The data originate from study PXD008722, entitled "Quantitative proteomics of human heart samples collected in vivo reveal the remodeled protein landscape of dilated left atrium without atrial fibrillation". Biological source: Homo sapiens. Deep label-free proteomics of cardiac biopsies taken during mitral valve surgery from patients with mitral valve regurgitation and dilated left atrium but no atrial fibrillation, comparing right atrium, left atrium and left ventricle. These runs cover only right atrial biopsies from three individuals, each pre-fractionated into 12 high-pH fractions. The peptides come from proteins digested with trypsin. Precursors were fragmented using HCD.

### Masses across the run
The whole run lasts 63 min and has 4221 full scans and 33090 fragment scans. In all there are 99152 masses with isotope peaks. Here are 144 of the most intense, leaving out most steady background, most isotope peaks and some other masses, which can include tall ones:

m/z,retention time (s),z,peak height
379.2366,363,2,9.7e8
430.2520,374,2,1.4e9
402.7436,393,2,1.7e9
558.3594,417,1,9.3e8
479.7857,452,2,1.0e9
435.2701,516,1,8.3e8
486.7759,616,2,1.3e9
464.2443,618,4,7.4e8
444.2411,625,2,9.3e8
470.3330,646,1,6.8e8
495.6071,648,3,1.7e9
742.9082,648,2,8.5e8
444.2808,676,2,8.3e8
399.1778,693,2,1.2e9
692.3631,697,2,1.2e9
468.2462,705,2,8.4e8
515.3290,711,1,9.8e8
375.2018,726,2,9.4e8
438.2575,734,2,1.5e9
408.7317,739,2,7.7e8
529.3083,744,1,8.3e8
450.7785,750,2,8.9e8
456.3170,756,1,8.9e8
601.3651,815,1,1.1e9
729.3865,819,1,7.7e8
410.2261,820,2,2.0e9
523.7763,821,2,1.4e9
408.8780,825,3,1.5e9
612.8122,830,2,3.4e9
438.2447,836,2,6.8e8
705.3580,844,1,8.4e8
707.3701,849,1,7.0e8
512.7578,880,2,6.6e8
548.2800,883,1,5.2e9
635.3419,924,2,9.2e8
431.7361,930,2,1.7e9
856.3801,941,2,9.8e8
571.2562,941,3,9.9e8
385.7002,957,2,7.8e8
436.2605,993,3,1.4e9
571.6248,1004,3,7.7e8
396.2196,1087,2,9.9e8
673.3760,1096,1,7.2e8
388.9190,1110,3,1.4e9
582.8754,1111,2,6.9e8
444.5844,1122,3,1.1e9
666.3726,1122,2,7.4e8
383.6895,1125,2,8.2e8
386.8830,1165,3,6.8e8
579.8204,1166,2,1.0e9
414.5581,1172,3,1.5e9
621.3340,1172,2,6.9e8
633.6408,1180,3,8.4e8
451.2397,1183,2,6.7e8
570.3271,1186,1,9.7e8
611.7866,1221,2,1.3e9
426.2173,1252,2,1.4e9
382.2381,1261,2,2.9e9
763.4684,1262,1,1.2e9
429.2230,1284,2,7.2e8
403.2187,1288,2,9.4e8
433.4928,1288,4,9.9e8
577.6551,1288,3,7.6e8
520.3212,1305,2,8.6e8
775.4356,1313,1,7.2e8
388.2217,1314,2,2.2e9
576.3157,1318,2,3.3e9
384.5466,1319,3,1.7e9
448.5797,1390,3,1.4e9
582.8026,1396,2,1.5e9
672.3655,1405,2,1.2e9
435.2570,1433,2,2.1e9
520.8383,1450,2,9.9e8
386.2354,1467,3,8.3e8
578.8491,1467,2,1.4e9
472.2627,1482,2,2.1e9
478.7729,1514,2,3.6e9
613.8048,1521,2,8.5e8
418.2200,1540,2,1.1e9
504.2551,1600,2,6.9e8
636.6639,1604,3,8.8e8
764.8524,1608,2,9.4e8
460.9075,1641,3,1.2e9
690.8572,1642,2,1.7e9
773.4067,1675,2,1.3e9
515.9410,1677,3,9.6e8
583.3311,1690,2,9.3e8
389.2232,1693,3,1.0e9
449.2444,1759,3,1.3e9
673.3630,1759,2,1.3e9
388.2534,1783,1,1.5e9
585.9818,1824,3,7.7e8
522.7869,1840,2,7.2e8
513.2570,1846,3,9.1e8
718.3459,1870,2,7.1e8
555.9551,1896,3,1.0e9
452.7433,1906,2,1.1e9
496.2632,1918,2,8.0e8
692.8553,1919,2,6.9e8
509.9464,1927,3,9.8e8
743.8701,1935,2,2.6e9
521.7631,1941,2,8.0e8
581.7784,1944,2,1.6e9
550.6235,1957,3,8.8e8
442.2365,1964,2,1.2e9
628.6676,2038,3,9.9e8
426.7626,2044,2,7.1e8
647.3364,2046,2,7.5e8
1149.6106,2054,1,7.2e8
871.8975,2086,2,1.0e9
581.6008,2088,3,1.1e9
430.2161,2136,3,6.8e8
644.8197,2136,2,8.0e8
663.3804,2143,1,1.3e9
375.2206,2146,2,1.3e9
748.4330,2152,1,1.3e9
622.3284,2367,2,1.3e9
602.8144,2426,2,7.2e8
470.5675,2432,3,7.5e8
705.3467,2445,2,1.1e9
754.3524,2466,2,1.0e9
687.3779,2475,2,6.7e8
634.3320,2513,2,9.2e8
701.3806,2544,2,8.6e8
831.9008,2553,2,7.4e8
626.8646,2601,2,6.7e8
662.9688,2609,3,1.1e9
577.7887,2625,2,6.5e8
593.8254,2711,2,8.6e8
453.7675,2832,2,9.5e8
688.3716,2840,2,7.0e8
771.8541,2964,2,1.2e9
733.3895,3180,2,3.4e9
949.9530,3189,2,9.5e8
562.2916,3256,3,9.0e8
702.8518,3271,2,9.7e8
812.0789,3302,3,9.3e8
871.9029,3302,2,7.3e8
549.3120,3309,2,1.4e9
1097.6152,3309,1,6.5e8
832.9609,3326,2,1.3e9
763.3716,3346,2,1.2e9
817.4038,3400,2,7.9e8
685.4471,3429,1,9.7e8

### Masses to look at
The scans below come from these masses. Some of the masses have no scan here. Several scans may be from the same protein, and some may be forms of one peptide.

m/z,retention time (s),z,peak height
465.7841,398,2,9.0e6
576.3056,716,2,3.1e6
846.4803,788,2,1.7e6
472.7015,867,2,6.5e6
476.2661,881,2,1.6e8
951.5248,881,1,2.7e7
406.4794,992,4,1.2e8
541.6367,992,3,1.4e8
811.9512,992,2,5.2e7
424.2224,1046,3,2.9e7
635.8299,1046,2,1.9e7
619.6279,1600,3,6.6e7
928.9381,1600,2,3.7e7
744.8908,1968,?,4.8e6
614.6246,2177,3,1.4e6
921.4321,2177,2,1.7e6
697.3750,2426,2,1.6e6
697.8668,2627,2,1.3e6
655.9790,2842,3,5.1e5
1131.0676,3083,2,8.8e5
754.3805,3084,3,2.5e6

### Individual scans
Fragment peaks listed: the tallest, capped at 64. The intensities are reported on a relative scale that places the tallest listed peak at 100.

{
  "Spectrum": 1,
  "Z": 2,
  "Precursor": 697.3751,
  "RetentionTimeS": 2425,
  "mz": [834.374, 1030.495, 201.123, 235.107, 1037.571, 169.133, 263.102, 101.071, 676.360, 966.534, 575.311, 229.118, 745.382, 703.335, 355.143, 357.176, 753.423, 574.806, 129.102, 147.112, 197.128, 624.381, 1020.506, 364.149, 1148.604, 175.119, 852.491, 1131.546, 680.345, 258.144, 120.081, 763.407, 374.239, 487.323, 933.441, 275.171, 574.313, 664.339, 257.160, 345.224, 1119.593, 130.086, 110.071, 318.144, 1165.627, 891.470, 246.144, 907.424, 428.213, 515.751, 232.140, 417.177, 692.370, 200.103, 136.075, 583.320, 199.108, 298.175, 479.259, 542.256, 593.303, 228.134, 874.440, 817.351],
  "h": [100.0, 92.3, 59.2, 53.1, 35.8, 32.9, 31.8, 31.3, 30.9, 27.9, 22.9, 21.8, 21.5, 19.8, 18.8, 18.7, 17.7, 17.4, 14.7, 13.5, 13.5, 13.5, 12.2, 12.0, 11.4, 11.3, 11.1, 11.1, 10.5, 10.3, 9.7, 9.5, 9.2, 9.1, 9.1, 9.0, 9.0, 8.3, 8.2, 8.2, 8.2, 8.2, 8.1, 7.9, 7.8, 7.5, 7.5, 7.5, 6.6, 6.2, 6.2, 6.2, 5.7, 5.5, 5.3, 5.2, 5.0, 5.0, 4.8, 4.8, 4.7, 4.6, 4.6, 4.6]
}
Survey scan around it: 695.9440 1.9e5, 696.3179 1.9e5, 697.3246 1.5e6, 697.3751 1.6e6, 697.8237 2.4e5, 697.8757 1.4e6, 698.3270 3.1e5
Assigned peaks: a2 = 201.12, y9 = 1037.57, imm. Q = 101.07, y8 = 966.53, y10-NH3 2+ M+1 = 575.31, b2 = 229.12, b3 = 357.18, y6 = 753.42, y10-NH3 2+ = 574.81, y1-H2O = 129.10, y1 = 147.11, y5 = 624.38, b9 = 1020.51, y10-NH3 = 1148.60, y7 = 852.49, y2-NH3 = 258.14, y3 = 374.24, y4 = 487.32, y2 = 275.17, y10-H2O 2+ = 574.31, y2-H2O = 257.16, y1-NH3 = 130.09, imm. H = 110.07, y10 = 1165.63, b8 = 907.42, b4 = 428.21, y10 2+ = 583.32, internal-VEHL = 479.26, b5 = 542.26
Best hit: DLQANVEHLVQK - secure, 99%
Source protein: ATP-dependent 6-phosphofructokinase, muscle type (PFKM, P08237)

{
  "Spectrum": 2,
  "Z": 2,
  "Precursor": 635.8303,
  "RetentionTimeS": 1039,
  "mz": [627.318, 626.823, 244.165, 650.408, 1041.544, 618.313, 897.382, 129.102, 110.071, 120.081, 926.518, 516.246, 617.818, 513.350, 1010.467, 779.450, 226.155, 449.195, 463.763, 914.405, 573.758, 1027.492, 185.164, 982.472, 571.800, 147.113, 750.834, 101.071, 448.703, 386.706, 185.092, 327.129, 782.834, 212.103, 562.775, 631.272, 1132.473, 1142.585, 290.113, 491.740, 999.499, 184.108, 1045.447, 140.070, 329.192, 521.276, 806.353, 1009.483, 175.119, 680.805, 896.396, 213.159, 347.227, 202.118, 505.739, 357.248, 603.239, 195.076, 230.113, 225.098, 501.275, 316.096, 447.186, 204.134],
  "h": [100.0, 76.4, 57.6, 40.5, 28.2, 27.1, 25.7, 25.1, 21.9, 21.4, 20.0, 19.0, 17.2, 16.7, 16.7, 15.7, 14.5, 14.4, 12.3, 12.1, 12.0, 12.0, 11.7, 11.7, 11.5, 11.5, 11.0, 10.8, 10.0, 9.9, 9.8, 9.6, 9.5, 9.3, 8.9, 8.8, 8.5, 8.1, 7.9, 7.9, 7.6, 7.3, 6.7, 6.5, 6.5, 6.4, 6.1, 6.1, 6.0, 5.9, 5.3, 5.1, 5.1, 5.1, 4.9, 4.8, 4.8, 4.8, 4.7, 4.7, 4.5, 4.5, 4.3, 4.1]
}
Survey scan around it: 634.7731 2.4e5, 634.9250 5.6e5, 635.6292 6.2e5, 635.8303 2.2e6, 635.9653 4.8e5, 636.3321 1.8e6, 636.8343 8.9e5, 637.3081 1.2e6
Assigned peaks: precursor-NH3 2+ = 627.32, precursor-H2O 2+ = 626.82, y2 = 244.17, y5 = 650.41, y8 = 1041.54, b7-NH3 = 897.38, y1-H2O = 129.10, imm. H = 110.07, imm. F = 120.08, y7 = 926.52, y4 = 513.35, b8-NH3 = 1010.47, y6 = 779.45, y2-H2O = 226.16, b7-NH3 2+ = 449.20, y7 2+ = 463.76, b7 = 914.41, b8 = 1027.49, y9 2+ = 571.80, y1 = 147.11, a1 = 101.07, b7-H2O 2+ = 448.70, b3-H2O = 327.13, b2-H2O = 212.10, b9 2+ = 562.78, y9 = 1142.59, a8 = 999.50, y8 2+ = 521.28, b8-H2O = 1009.48, b7-H2O = 896.40, a2 = 202.12, b8-NH3 2+ = 505.74, y3 = 357.25, b5-H2O = 603.24, b2 = 230.11
Best hit: QTDFEHRIPK - secure, 99%
Source protein: ATP-dependent 6-phosphofructokinase, muscle type (PFKM, P08237) (or a close relative)

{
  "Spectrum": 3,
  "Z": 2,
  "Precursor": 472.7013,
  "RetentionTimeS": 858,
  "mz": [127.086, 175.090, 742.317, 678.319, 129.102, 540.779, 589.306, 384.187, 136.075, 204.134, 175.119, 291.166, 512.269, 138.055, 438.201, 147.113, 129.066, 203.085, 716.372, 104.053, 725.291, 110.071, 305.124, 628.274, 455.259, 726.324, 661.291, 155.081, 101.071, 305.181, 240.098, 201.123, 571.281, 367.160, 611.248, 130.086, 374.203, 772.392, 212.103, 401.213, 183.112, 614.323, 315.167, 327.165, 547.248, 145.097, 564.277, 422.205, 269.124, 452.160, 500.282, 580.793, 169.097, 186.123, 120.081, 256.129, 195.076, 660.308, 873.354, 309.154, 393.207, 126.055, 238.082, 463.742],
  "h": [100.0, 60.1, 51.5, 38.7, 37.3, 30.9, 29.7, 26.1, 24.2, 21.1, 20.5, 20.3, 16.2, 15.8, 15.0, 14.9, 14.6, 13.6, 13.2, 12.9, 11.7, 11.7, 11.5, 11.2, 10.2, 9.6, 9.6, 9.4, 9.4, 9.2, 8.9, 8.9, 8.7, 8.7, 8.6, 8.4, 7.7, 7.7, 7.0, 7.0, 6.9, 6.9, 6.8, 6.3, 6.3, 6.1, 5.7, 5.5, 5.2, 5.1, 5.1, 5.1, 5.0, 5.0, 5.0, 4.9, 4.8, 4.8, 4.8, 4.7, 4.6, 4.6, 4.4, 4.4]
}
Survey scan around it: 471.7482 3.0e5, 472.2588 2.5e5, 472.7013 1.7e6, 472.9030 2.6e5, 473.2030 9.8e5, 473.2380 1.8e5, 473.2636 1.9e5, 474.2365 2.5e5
Assigned peaks: a2 = 175.09, y6 = 742.32, y6-CH4SO = 678.32, y1-H2O = 129.10, y2 = 204.13, y3 = 291.17, y4 = 438.20, y1 = 147.11, b2 = 203.09, imm. M = 104.05, y6-NH3 = 725.29, y5 = 628.27, y5-NH3 = 611.25, y1-NH3 = 130.09, y4-CH4SO = 374.20, y5-CH4SO = 564.28, internal-NW(+3.99)M(+15.99) = 452.16, y2-H2O = 186.12, y7 = 873.35
Best hit: AMNW(+3.99)M(+15.99)SGK - probable, 90%
Source protein: ATP-dependent 6-phosphofructokinase, muscle type (PFKM, P08237)

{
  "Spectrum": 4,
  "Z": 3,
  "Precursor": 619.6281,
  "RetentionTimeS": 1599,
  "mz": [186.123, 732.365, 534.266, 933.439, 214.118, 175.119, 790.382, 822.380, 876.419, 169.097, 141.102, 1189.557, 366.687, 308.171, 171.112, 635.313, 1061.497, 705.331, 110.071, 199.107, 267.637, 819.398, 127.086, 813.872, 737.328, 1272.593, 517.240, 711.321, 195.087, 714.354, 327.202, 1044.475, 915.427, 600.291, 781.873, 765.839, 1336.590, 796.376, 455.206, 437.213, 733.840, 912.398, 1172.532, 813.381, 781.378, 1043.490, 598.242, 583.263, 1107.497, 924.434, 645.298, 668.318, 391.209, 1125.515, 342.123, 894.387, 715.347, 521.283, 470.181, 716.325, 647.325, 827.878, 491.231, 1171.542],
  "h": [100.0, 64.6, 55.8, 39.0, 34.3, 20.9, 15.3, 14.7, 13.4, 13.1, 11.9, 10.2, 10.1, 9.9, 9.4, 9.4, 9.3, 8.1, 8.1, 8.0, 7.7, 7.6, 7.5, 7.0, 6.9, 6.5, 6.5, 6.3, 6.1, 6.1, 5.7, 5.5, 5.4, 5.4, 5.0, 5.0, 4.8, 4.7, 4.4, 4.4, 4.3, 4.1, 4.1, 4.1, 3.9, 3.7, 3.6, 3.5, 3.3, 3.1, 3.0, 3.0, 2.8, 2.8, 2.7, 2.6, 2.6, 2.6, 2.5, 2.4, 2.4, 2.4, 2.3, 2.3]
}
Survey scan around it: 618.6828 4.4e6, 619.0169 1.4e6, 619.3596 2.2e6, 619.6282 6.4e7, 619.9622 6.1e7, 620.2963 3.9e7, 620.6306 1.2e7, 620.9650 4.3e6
Assigned peaks: a2 = 186.12, y6 = 732.37, y4 = 534.27, y9 = 933.44, b2 = 214.12, y1 = 175.12, y15-CH4SO 2+ = 790.38, y15 2+ = 822.38, y8 = 876.42, y11 = 1189.56, y6 2+ = 366.69, internal-LGH = 308.17, internal-LG = 171.11, y5 = 635.31, y10 = 1061.50, y13-CH4SO 2+ = 705.33, imm. H = 110.07, internal-PT = 199.11, y4 2+ = 267.64, y7 = 819.40, y15-NH3 2+ = 813.87, y13 2+ = 737.33, y12-CH4SO = 1272.59, y4-NH3 = 517.24, internal-GH = 195.09, y6-H2O = 714.35, b3 = 327.20, y10-NH3 = 1044.48, y9-H2O = 915.43, y14 2+ = 765.84, y12 = 1336.59, b7 = 796.38, internal-LGHM(+15.99) = 455.21, y3 = 437.21, y14-CH4SO 2+ = 733.84, y11-NH3 = 1172.53, y15-H2O 2+ = 813.38, y10-H2O = 1043.49, b11-H2O = 1107.50, b8 = 924.43, b6 = 668.32, b11 = 1125.52, internal-GHM(+15.99) = 342.12, b5 = 521.28, internal-GHM(+15.99)Q = 470.18, b9 2+ = 491.23, y11-H2O = 1171.54
Best hit: NVLGHM(+15.99)QQGGSPTPFDR - secure, 99%
Source protein: ATP-dependent 6-phosphofructokinase, muscle type (PFKM, P08237)

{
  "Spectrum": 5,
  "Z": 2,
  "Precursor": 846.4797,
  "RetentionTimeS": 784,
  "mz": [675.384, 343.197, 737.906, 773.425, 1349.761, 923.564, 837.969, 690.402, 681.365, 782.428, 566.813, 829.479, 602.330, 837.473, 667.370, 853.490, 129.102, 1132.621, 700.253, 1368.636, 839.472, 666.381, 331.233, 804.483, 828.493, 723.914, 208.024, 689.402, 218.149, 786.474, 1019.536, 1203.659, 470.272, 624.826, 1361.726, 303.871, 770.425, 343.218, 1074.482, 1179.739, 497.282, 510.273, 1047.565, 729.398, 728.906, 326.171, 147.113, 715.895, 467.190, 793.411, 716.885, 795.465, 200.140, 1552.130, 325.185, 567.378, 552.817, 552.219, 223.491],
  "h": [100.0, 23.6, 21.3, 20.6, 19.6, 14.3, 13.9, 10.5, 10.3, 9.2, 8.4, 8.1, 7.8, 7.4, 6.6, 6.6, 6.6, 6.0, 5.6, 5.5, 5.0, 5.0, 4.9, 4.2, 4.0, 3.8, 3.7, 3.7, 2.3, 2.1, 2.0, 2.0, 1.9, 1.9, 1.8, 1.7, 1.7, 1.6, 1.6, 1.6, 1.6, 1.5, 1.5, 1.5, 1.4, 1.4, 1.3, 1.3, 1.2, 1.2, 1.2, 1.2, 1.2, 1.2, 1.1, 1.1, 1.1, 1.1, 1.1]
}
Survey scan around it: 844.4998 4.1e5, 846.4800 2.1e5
Assigned peaks: none
Best hit: no confident match

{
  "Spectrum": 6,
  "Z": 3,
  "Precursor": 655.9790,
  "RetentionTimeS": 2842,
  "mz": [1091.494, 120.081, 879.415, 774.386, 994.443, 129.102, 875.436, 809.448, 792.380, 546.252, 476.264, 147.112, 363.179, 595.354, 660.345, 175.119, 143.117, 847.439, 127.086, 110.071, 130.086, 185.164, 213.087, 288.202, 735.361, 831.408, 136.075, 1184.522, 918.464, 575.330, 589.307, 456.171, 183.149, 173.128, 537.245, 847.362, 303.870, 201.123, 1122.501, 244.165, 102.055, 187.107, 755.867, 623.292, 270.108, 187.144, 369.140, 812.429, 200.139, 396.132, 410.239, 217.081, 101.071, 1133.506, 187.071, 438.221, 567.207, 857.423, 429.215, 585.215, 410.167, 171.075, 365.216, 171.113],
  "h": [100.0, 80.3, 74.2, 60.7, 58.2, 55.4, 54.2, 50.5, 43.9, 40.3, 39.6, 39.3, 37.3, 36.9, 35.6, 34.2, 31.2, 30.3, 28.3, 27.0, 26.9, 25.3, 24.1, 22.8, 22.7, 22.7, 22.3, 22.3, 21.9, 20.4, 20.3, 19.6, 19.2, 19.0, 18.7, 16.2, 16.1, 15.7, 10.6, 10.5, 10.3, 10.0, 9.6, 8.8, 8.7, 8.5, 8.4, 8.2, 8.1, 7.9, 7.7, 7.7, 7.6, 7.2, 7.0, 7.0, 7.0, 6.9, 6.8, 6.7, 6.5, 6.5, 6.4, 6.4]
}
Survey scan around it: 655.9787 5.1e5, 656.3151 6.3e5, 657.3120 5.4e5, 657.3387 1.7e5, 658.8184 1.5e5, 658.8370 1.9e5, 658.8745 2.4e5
Assigned peaks: y10 = 1091.49, imm. F = 120.08, y8 = 879.42, b7 = 774.39, y9 = 994.44, b8 = 875.44, y7 = 792.38, y10 2+ = 546.25, y4 = 476.26, y3 = 363.18, b6 = 660.35, y1 = 175.12, internal-LG-CO = 143.12, a8 = 847.44, internal-PD = 213.09, y6 = 735.36, y5 = 575.33, b5 = 589.31, y10-H2O 2+ = 537.25, b8 2+ = 438.22, b8-H2O = 857.42, b8-H2O 2+ = 429.22, internal-LG = 171.11
Best hit: N(+0.98)GRIFANTPDSGC(+57.02)VLGMR - probable, 90%
Source protein: ATP-dependent 6-phosphofructokinase, muscle type (PFKM, P08237)

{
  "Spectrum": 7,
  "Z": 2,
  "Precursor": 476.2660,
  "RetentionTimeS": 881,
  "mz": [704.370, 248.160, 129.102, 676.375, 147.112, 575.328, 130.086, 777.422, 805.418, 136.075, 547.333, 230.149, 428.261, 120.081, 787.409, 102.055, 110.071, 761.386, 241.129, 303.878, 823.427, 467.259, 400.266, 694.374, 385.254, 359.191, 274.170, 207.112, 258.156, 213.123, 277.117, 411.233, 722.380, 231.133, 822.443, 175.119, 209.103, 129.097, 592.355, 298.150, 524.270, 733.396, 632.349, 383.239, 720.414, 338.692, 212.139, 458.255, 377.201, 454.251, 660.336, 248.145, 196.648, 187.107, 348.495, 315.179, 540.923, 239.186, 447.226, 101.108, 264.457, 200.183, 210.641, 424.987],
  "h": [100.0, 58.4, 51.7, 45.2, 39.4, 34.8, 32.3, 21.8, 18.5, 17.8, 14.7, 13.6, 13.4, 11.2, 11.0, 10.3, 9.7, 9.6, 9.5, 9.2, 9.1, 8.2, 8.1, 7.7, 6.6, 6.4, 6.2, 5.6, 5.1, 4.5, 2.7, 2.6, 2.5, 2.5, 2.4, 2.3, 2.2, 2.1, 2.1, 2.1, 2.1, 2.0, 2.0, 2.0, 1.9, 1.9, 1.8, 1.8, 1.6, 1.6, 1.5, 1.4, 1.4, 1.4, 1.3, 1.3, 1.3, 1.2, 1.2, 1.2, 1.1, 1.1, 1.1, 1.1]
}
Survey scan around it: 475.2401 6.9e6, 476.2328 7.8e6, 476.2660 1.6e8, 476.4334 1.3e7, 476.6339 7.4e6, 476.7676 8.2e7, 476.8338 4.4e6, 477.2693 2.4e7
Assigned peaks: b6 = 704.37, y2 = 248.16, y1-H2O = 129.10, a6 = 676.38, y1 = 147.11, b5 = 575.33, y1-NH3 = 130.09, a7 = 777.42, b7 = 805.42, a5 = 547.33, y2-H2O = 230.15, b4 = 428.26, imm. F = 120.08, b7-H2O = 787.41, imm. E = 102.06, b2-NH3 = 241.13, precursor-H2O 2+ = 467.26, a4 = 400.27, y6 = 694.37, y3-H2O = 359.19, b2 = 258.16, internal-FE = 277.12, b4-NH3 = 411.23, y2-NH3 = 231.13, b3-NH3 = 298.15, y4 = 524.27, y3 = 377.20, b3 = 315.18, internal-GIFE = 447.23, imm. K = 101.11
Best hit: TRGIFETK - secure, 99%
Source protein: Hexokinase-1 (HK1, P19367) (or a close relative)

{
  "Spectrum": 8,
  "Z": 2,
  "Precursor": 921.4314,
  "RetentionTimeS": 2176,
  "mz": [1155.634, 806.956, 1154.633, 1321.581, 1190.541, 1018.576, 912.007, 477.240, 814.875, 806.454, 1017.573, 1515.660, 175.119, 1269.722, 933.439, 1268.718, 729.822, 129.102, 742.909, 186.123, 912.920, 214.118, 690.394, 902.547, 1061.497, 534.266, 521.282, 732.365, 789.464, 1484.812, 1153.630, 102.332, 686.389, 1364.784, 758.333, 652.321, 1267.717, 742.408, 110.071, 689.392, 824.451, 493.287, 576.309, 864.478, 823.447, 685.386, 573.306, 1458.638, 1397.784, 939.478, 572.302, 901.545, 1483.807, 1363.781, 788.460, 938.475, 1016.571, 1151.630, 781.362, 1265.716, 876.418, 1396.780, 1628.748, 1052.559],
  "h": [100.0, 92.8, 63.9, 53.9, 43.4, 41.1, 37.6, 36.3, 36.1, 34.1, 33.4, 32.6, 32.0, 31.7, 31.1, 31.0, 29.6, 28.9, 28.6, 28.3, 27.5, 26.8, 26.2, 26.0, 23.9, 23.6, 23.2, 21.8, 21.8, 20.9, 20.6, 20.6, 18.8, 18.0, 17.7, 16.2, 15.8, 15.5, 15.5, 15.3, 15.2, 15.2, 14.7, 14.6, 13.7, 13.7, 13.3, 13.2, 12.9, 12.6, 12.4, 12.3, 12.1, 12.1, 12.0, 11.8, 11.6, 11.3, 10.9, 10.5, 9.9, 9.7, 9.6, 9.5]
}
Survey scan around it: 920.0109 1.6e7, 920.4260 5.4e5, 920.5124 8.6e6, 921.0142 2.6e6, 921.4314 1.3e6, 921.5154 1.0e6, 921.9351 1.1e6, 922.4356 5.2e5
Compared with scan 4, the neutral mass is about 15.01 Da lighter. Shared peaks include scan 4's b2, b5, y1, y4, y6, y8, y9 and y10. Moved by the same mass, divided by the ion's charge: that scan's b7 to 781.36, y12 to 1321.58, y13 2+ to 729.82, y14 2+ to 758.33, y15 2+ to 814.88.
Assigned peaks: y12 = 1321.58, y11 = 1190.54, y15 2+ = 814.88, y14 = 1515.66, y1 = 175.12, y9 = 933.44, y13 2+ = 729.82, a2 = 186.12, precursor-NH3 2+ = 912.92, b2 = 214.12, y10 = 1061.50, y4 = 534.27, b5 = 521.28, y6 = 732.37, y14 2+ = 758.33, b6 = 652.32, imm. H = 110.07, a5 = 493.29, y13 = 1458.64, b7 = 781.36, y8 = 876.42, y15 = 1628.75
Best hit: NVLGHMQ(+0.98)QGGSPTPFDR - secure, 99%
Source protein: ATP-dependent 6-phosphofructokinase, muscle type (PFKM, P08237)

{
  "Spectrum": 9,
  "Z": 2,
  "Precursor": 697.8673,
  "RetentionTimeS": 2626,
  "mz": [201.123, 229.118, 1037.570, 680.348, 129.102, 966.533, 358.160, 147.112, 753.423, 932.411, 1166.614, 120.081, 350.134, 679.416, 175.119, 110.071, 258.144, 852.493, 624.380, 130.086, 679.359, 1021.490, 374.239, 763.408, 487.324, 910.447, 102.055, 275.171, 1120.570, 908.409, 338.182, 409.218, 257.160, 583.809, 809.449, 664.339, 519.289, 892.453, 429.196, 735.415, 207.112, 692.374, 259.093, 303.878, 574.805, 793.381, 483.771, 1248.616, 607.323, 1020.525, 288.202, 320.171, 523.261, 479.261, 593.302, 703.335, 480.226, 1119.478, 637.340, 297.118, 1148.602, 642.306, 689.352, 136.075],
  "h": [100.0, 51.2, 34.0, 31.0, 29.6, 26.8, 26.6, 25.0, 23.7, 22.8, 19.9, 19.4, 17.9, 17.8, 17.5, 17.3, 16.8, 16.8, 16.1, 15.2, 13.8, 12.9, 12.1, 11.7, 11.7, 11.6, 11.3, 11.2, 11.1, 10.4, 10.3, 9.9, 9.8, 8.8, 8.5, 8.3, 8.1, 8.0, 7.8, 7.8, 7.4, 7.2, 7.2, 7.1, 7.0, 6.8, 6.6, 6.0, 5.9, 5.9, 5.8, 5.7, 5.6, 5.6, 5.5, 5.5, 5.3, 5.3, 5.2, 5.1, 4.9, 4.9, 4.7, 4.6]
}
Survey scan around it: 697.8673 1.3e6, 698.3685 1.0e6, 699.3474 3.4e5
Relative to scan 1, the neutral mass is about 0.98 Da heavier. The peaks in common include that scan's y2, y3, y4, y5, y6, y7, y8 and y9. Shifted by that mass: that scan's b3 to 358.16, b4 to 429.20, b8 to 908.41, b9 to 1021.49, y10 to 1166.61.
Assigned peaks: a2 = 201.12, b2 = 229.12, y9 = 1037.57, y1-H2O = 129.10, y8 = 966.53, b3 = 358.16, y1 = 147.11, y6 = 753.42, y10 = 1166.61, imm. H = 110.07, y2-NH3 = 258.14, y7 = 852.49, y5 = 624.38, y1-NH3 = 130.09, b9 = 1021.49, y3 = 374.24, y4 = 487.32, imm. E = 102.06, y2 = 275.17, b10 = 1120.57, b8 = 908.41, y2-H2O = 257.16, y10 2+ = 583.81, y9 2+ = 519.29, b4 = 429.20, y6-H2O = 735.42, y10-H2O 2+ = 574.81, y8 2+ = 483.77, b11 = 1248.62, internal-VEHL = 479.26, y10-H2O = 1148.60, b6 = 642.31, precursor-NH3 2+ = 689.35
Best hit: DLQ(+0.98)ANVEHLVQK - secure, 99%
Source protein: ATP-dependent 6-phosphofructokinase, muscle type (PFKM, P08237)

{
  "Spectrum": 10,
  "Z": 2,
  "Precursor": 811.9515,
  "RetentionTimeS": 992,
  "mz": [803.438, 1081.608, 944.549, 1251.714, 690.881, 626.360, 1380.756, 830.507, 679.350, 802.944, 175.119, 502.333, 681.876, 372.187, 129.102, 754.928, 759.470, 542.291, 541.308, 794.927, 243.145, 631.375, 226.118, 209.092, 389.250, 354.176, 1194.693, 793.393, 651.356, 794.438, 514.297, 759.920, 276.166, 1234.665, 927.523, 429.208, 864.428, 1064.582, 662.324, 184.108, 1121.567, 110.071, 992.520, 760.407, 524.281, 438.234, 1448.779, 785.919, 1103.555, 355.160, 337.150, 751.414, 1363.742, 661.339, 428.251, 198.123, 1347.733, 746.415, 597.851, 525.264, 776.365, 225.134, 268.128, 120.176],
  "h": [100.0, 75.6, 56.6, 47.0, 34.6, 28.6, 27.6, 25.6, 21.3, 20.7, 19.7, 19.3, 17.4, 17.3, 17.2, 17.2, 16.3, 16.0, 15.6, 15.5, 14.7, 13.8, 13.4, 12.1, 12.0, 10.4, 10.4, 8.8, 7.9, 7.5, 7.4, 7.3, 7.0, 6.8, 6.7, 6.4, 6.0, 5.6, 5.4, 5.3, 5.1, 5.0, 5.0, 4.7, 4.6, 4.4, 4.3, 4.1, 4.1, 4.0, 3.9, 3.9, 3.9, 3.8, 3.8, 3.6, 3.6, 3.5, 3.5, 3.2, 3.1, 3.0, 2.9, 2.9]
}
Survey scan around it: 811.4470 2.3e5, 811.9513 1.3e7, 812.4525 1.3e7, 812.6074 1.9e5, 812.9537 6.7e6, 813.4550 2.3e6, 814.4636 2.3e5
Assigned peaks: precursor-NH3 2+ = 803.44, y9 = 1081.61, y8 = 944.55, y11 = 1251.71, y12 2+ = 690.88, y11 2+ = 626.36, y12 = 1380.76, y7 = 830.51, b6 = 679.35, precursor-H2O 2+ = 802.94, y1 = 175.12, y4 = 502.33, y12-H2O 2+ = 681.88, b3 = 372.19, y13 2+ = 754.93, y6 = 759.47, b5 = 542.29, y9 2+ = 541.31, b2 = 243.15, y5 = 631.38, b2-NH3 = 226.12, y3 = 389.25, b3-H2O = 354.18, y10 = 1194.69, b7 = 793.39, a6 = 651.36, a5 = 514.30, y2 = 276.17, y8-NH3 = 927.52, b4 = 429.21, b8 = 864.43, y9-NH3 = 1064.58, b6-NH3 = 662.32, b10 = 1121.57, imm. H = 110.07, b9 = 992.52, b5-H2O = 524.28, b13 = 1448.78, b10-H2O = 1103.56, b3-NH3 = 355.16, b6-H2O = 661.34, internal-KEGL = 428.25, b12 = 1347.73, y13-NH3 2+ = 746.42, y10 2+ = 597.85, b5-NH3 = 525.26, b7-NH3 = 776.37, b2-H2O = 225.13
Best hit: NKEGLHNAKEILTR - secure, 99%
Source protein: Hexokinase-1 (HK1, P19367)

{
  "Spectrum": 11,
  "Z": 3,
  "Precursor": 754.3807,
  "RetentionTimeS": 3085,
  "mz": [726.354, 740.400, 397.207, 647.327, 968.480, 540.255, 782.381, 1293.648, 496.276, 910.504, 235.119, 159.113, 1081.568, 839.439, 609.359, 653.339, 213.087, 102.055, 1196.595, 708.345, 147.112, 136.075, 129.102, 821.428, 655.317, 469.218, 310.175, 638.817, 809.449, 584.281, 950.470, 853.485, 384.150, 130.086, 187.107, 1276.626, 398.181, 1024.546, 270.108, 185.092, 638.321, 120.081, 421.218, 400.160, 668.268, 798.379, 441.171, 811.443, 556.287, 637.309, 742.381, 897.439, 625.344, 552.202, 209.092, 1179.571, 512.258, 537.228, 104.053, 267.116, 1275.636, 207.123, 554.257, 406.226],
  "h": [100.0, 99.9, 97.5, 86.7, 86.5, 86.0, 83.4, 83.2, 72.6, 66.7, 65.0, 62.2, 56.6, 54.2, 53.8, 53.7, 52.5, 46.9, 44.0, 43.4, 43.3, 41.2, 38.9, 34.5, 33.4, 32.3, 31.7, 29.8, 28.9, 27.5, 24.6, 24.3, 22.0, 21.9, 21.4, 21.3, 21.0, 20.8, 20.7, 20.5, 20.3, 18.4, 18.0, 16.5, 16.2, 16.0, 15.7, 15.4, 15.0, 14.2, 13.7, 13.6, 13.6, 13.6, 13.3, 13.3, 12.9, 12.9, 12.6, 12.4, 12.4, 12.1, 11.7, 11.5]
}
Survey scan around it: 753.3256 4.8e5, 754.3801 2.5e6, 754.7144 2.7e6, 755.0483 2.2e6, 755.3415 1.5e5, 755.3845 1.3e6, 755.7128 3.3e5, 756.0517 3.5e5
Assigned peaks: b7 = 726.35, y6 = 740.40, y3 = 397.21, y12 2+ = 647.33, b9 = 968.48, internal-PHYAA = 540.26, y12 = 1293.65, y4 = 496.28, y8 = 910.50, internal-PH = 235.12, a2 = 159.11, y10 = 1081.57, b8 = 839.44, y5 = 609.36, internal-PHYAAI = 653.34, internal-PD = 213.09, imm. E = 102.06, y11 = 1196.60, b7-H2O = 708.35, y1 = 147.11, imm. Y = 136.08, y1-H2O = 129.10, b8-H2O = 821.43, b6 = 655.32, internal-PHYA = 469.22, y2 = 310.18, y12-NH3 2+ = 638.82, b5 = 584.28, b9-H2O = 950.47, y7 = 853.49, internal-PDGN = 384.15, y1-NH3 = 130.09, b2 = 187.11, y12-NH3 = 1276.63, internal-PHY = 398.18, y9 = 1024.55, internal-PDG = 270.11, internal-PD-CO = 185.09, y12-H2O 2+ = 638.32, b4 = 421.22, internal-PDGNG = 441.17, a8 = 811.44, a5 = 556.29, b6-H2O = 637.31, y11-NH3 = 1179.57, imm. M = 104.05, y12-H2O = 1275.64, internal-PH-CO = 207.12, internal-PDGNGL = 554.26
Best hit: SVPHYAAIEPDGNGLMIVSYK - secure, 99%
Source protein: NudC domain-containing protein 1 (NUDCD1, Q96RS6)

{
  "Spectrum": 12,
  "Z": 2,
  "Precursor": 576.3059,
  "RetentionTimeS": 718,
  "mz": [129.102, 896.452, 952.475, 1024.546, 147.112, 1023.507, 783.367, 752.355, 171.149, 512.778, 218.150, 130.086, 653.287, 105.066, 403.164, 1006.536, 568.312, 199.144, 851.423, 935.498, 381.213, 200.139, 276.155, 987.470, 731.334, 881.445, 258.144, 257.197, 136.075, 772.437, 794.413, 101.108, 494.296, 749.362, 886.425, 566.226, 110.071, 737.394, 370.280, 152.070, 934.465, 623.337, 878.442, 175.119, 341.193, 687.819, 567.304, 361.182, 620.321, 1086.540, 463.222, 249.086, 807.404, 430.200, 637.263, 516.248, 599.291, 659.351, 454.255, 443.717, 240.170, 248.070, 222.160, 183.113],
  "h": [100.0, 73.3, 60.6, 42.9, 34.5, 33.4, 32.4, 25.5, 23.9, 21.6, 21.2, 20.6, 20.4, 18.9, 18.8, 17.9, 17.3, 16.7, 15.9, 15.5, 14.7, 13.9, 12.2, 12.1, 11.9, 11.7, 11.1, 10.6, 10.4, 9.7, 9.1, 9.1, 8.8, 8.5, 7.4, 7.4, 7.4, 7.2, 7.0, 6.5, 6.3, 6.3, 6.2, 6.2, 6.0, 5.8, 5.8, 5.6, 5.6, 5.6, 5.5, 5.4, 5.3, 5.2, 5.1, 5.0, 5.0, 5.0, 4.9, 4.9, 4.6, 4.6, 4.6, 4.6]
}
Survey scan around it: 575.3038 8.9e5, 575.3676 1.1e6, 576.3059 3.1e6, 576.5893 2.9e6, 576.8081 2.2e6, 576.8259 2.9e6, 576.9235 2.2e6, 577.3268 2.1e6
Assigned peaks: y8 = 952.48, y9 = 1023.51, y6 = 752.36, y5 = 653.29, y7 = 851.42, b2 = 200.14, imm. Y = 136.08, a1 = 101.11, y8-H2O = 934.47, y1 = 175.12, precursor-H2O 2+ = 567.30, y3 = 361.18, b2-NH3 = 183.11
Best hit: KATVVYQ(+0.98)GER - secure, 98%
Source protein: Beta-2-glycoprotein 1 (APOH, P02749)

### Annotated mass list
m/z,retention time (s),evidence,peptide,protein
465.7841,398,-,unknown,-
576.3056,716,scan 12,KATVVYQ(+0.98)GER,APOH
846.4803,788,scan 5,unknown,-
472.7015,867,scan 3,AMNW(+3.99)M(+15.99)SGK,PFKM
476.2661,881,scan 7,TRGIFETK,HK1 (or a close relative)
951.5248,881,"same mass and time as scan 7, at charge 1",TRGIFETK,HK1 (or a close relative)
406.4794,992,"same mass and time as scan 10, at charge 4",NKEGLHNAKEILTR,HK1
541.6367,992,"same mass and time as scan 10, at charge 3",NKEGLHNAKEILTR,HK1
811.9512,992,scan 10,NKEGLHNAKEILTR,HK1
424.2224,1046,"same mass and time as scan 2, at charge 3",QTDFEHRIPK,PFKM (or a close relative)
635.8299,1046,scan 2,QTDFEHRIPK,PFKM (or a close relative)
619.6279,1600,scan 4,NVLGHM(+15.99)QQGGSPTPFDR,PFKM
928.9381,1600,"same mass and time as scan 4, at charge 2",NVLGHM(+15.99)QQGGSPTPFDR,PFKM
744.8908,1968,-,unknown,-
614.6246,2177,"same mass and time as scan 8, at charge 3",NVLGHMQ(+0.98)QGGSPTPFDR,PFKM
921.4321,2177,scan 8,NVLGHMQ(+0.98)QGGSPTPFDR,PFKM
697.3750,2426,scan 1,DLQANVEHLVQK,PFKM
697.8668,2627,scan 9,DLQ(+0.98)ANVEHLVQK,PFKM
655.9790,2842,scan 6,N(+0.98)GRIFANTPDSGC(+57.02)VLGMR,PFKM
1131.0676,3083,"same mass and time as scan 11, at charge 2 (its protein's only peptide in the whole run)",SVPHYAAIEPDGNGLMIVSYK,NUDCD1 (rests on one peptide)
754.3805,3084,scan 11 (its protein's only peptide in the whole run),SVPHYAAIEPDGNGLMIVSYK,NUDCD1 (rests on one peptide)

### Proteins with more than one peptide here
- Scans 1, 2, 3, 4, 6, 8 and 9: 5 peptides of ATP-dependent 6-phosphofructokinase, muscle type (PFKM, P08237). These scans cover residues 604-615, 657-673, 683-690, 697-714 and 729-738 of its 780 residues. 1 of the peptides could also come from a close relative.
- Scans 7 and 10: 2 peptides of Hexokinase-1 (HK1, P19367). These scans cover residues 345-358 and 778-785 of its 917 residues. 1 of the peptides could also come from a close relative.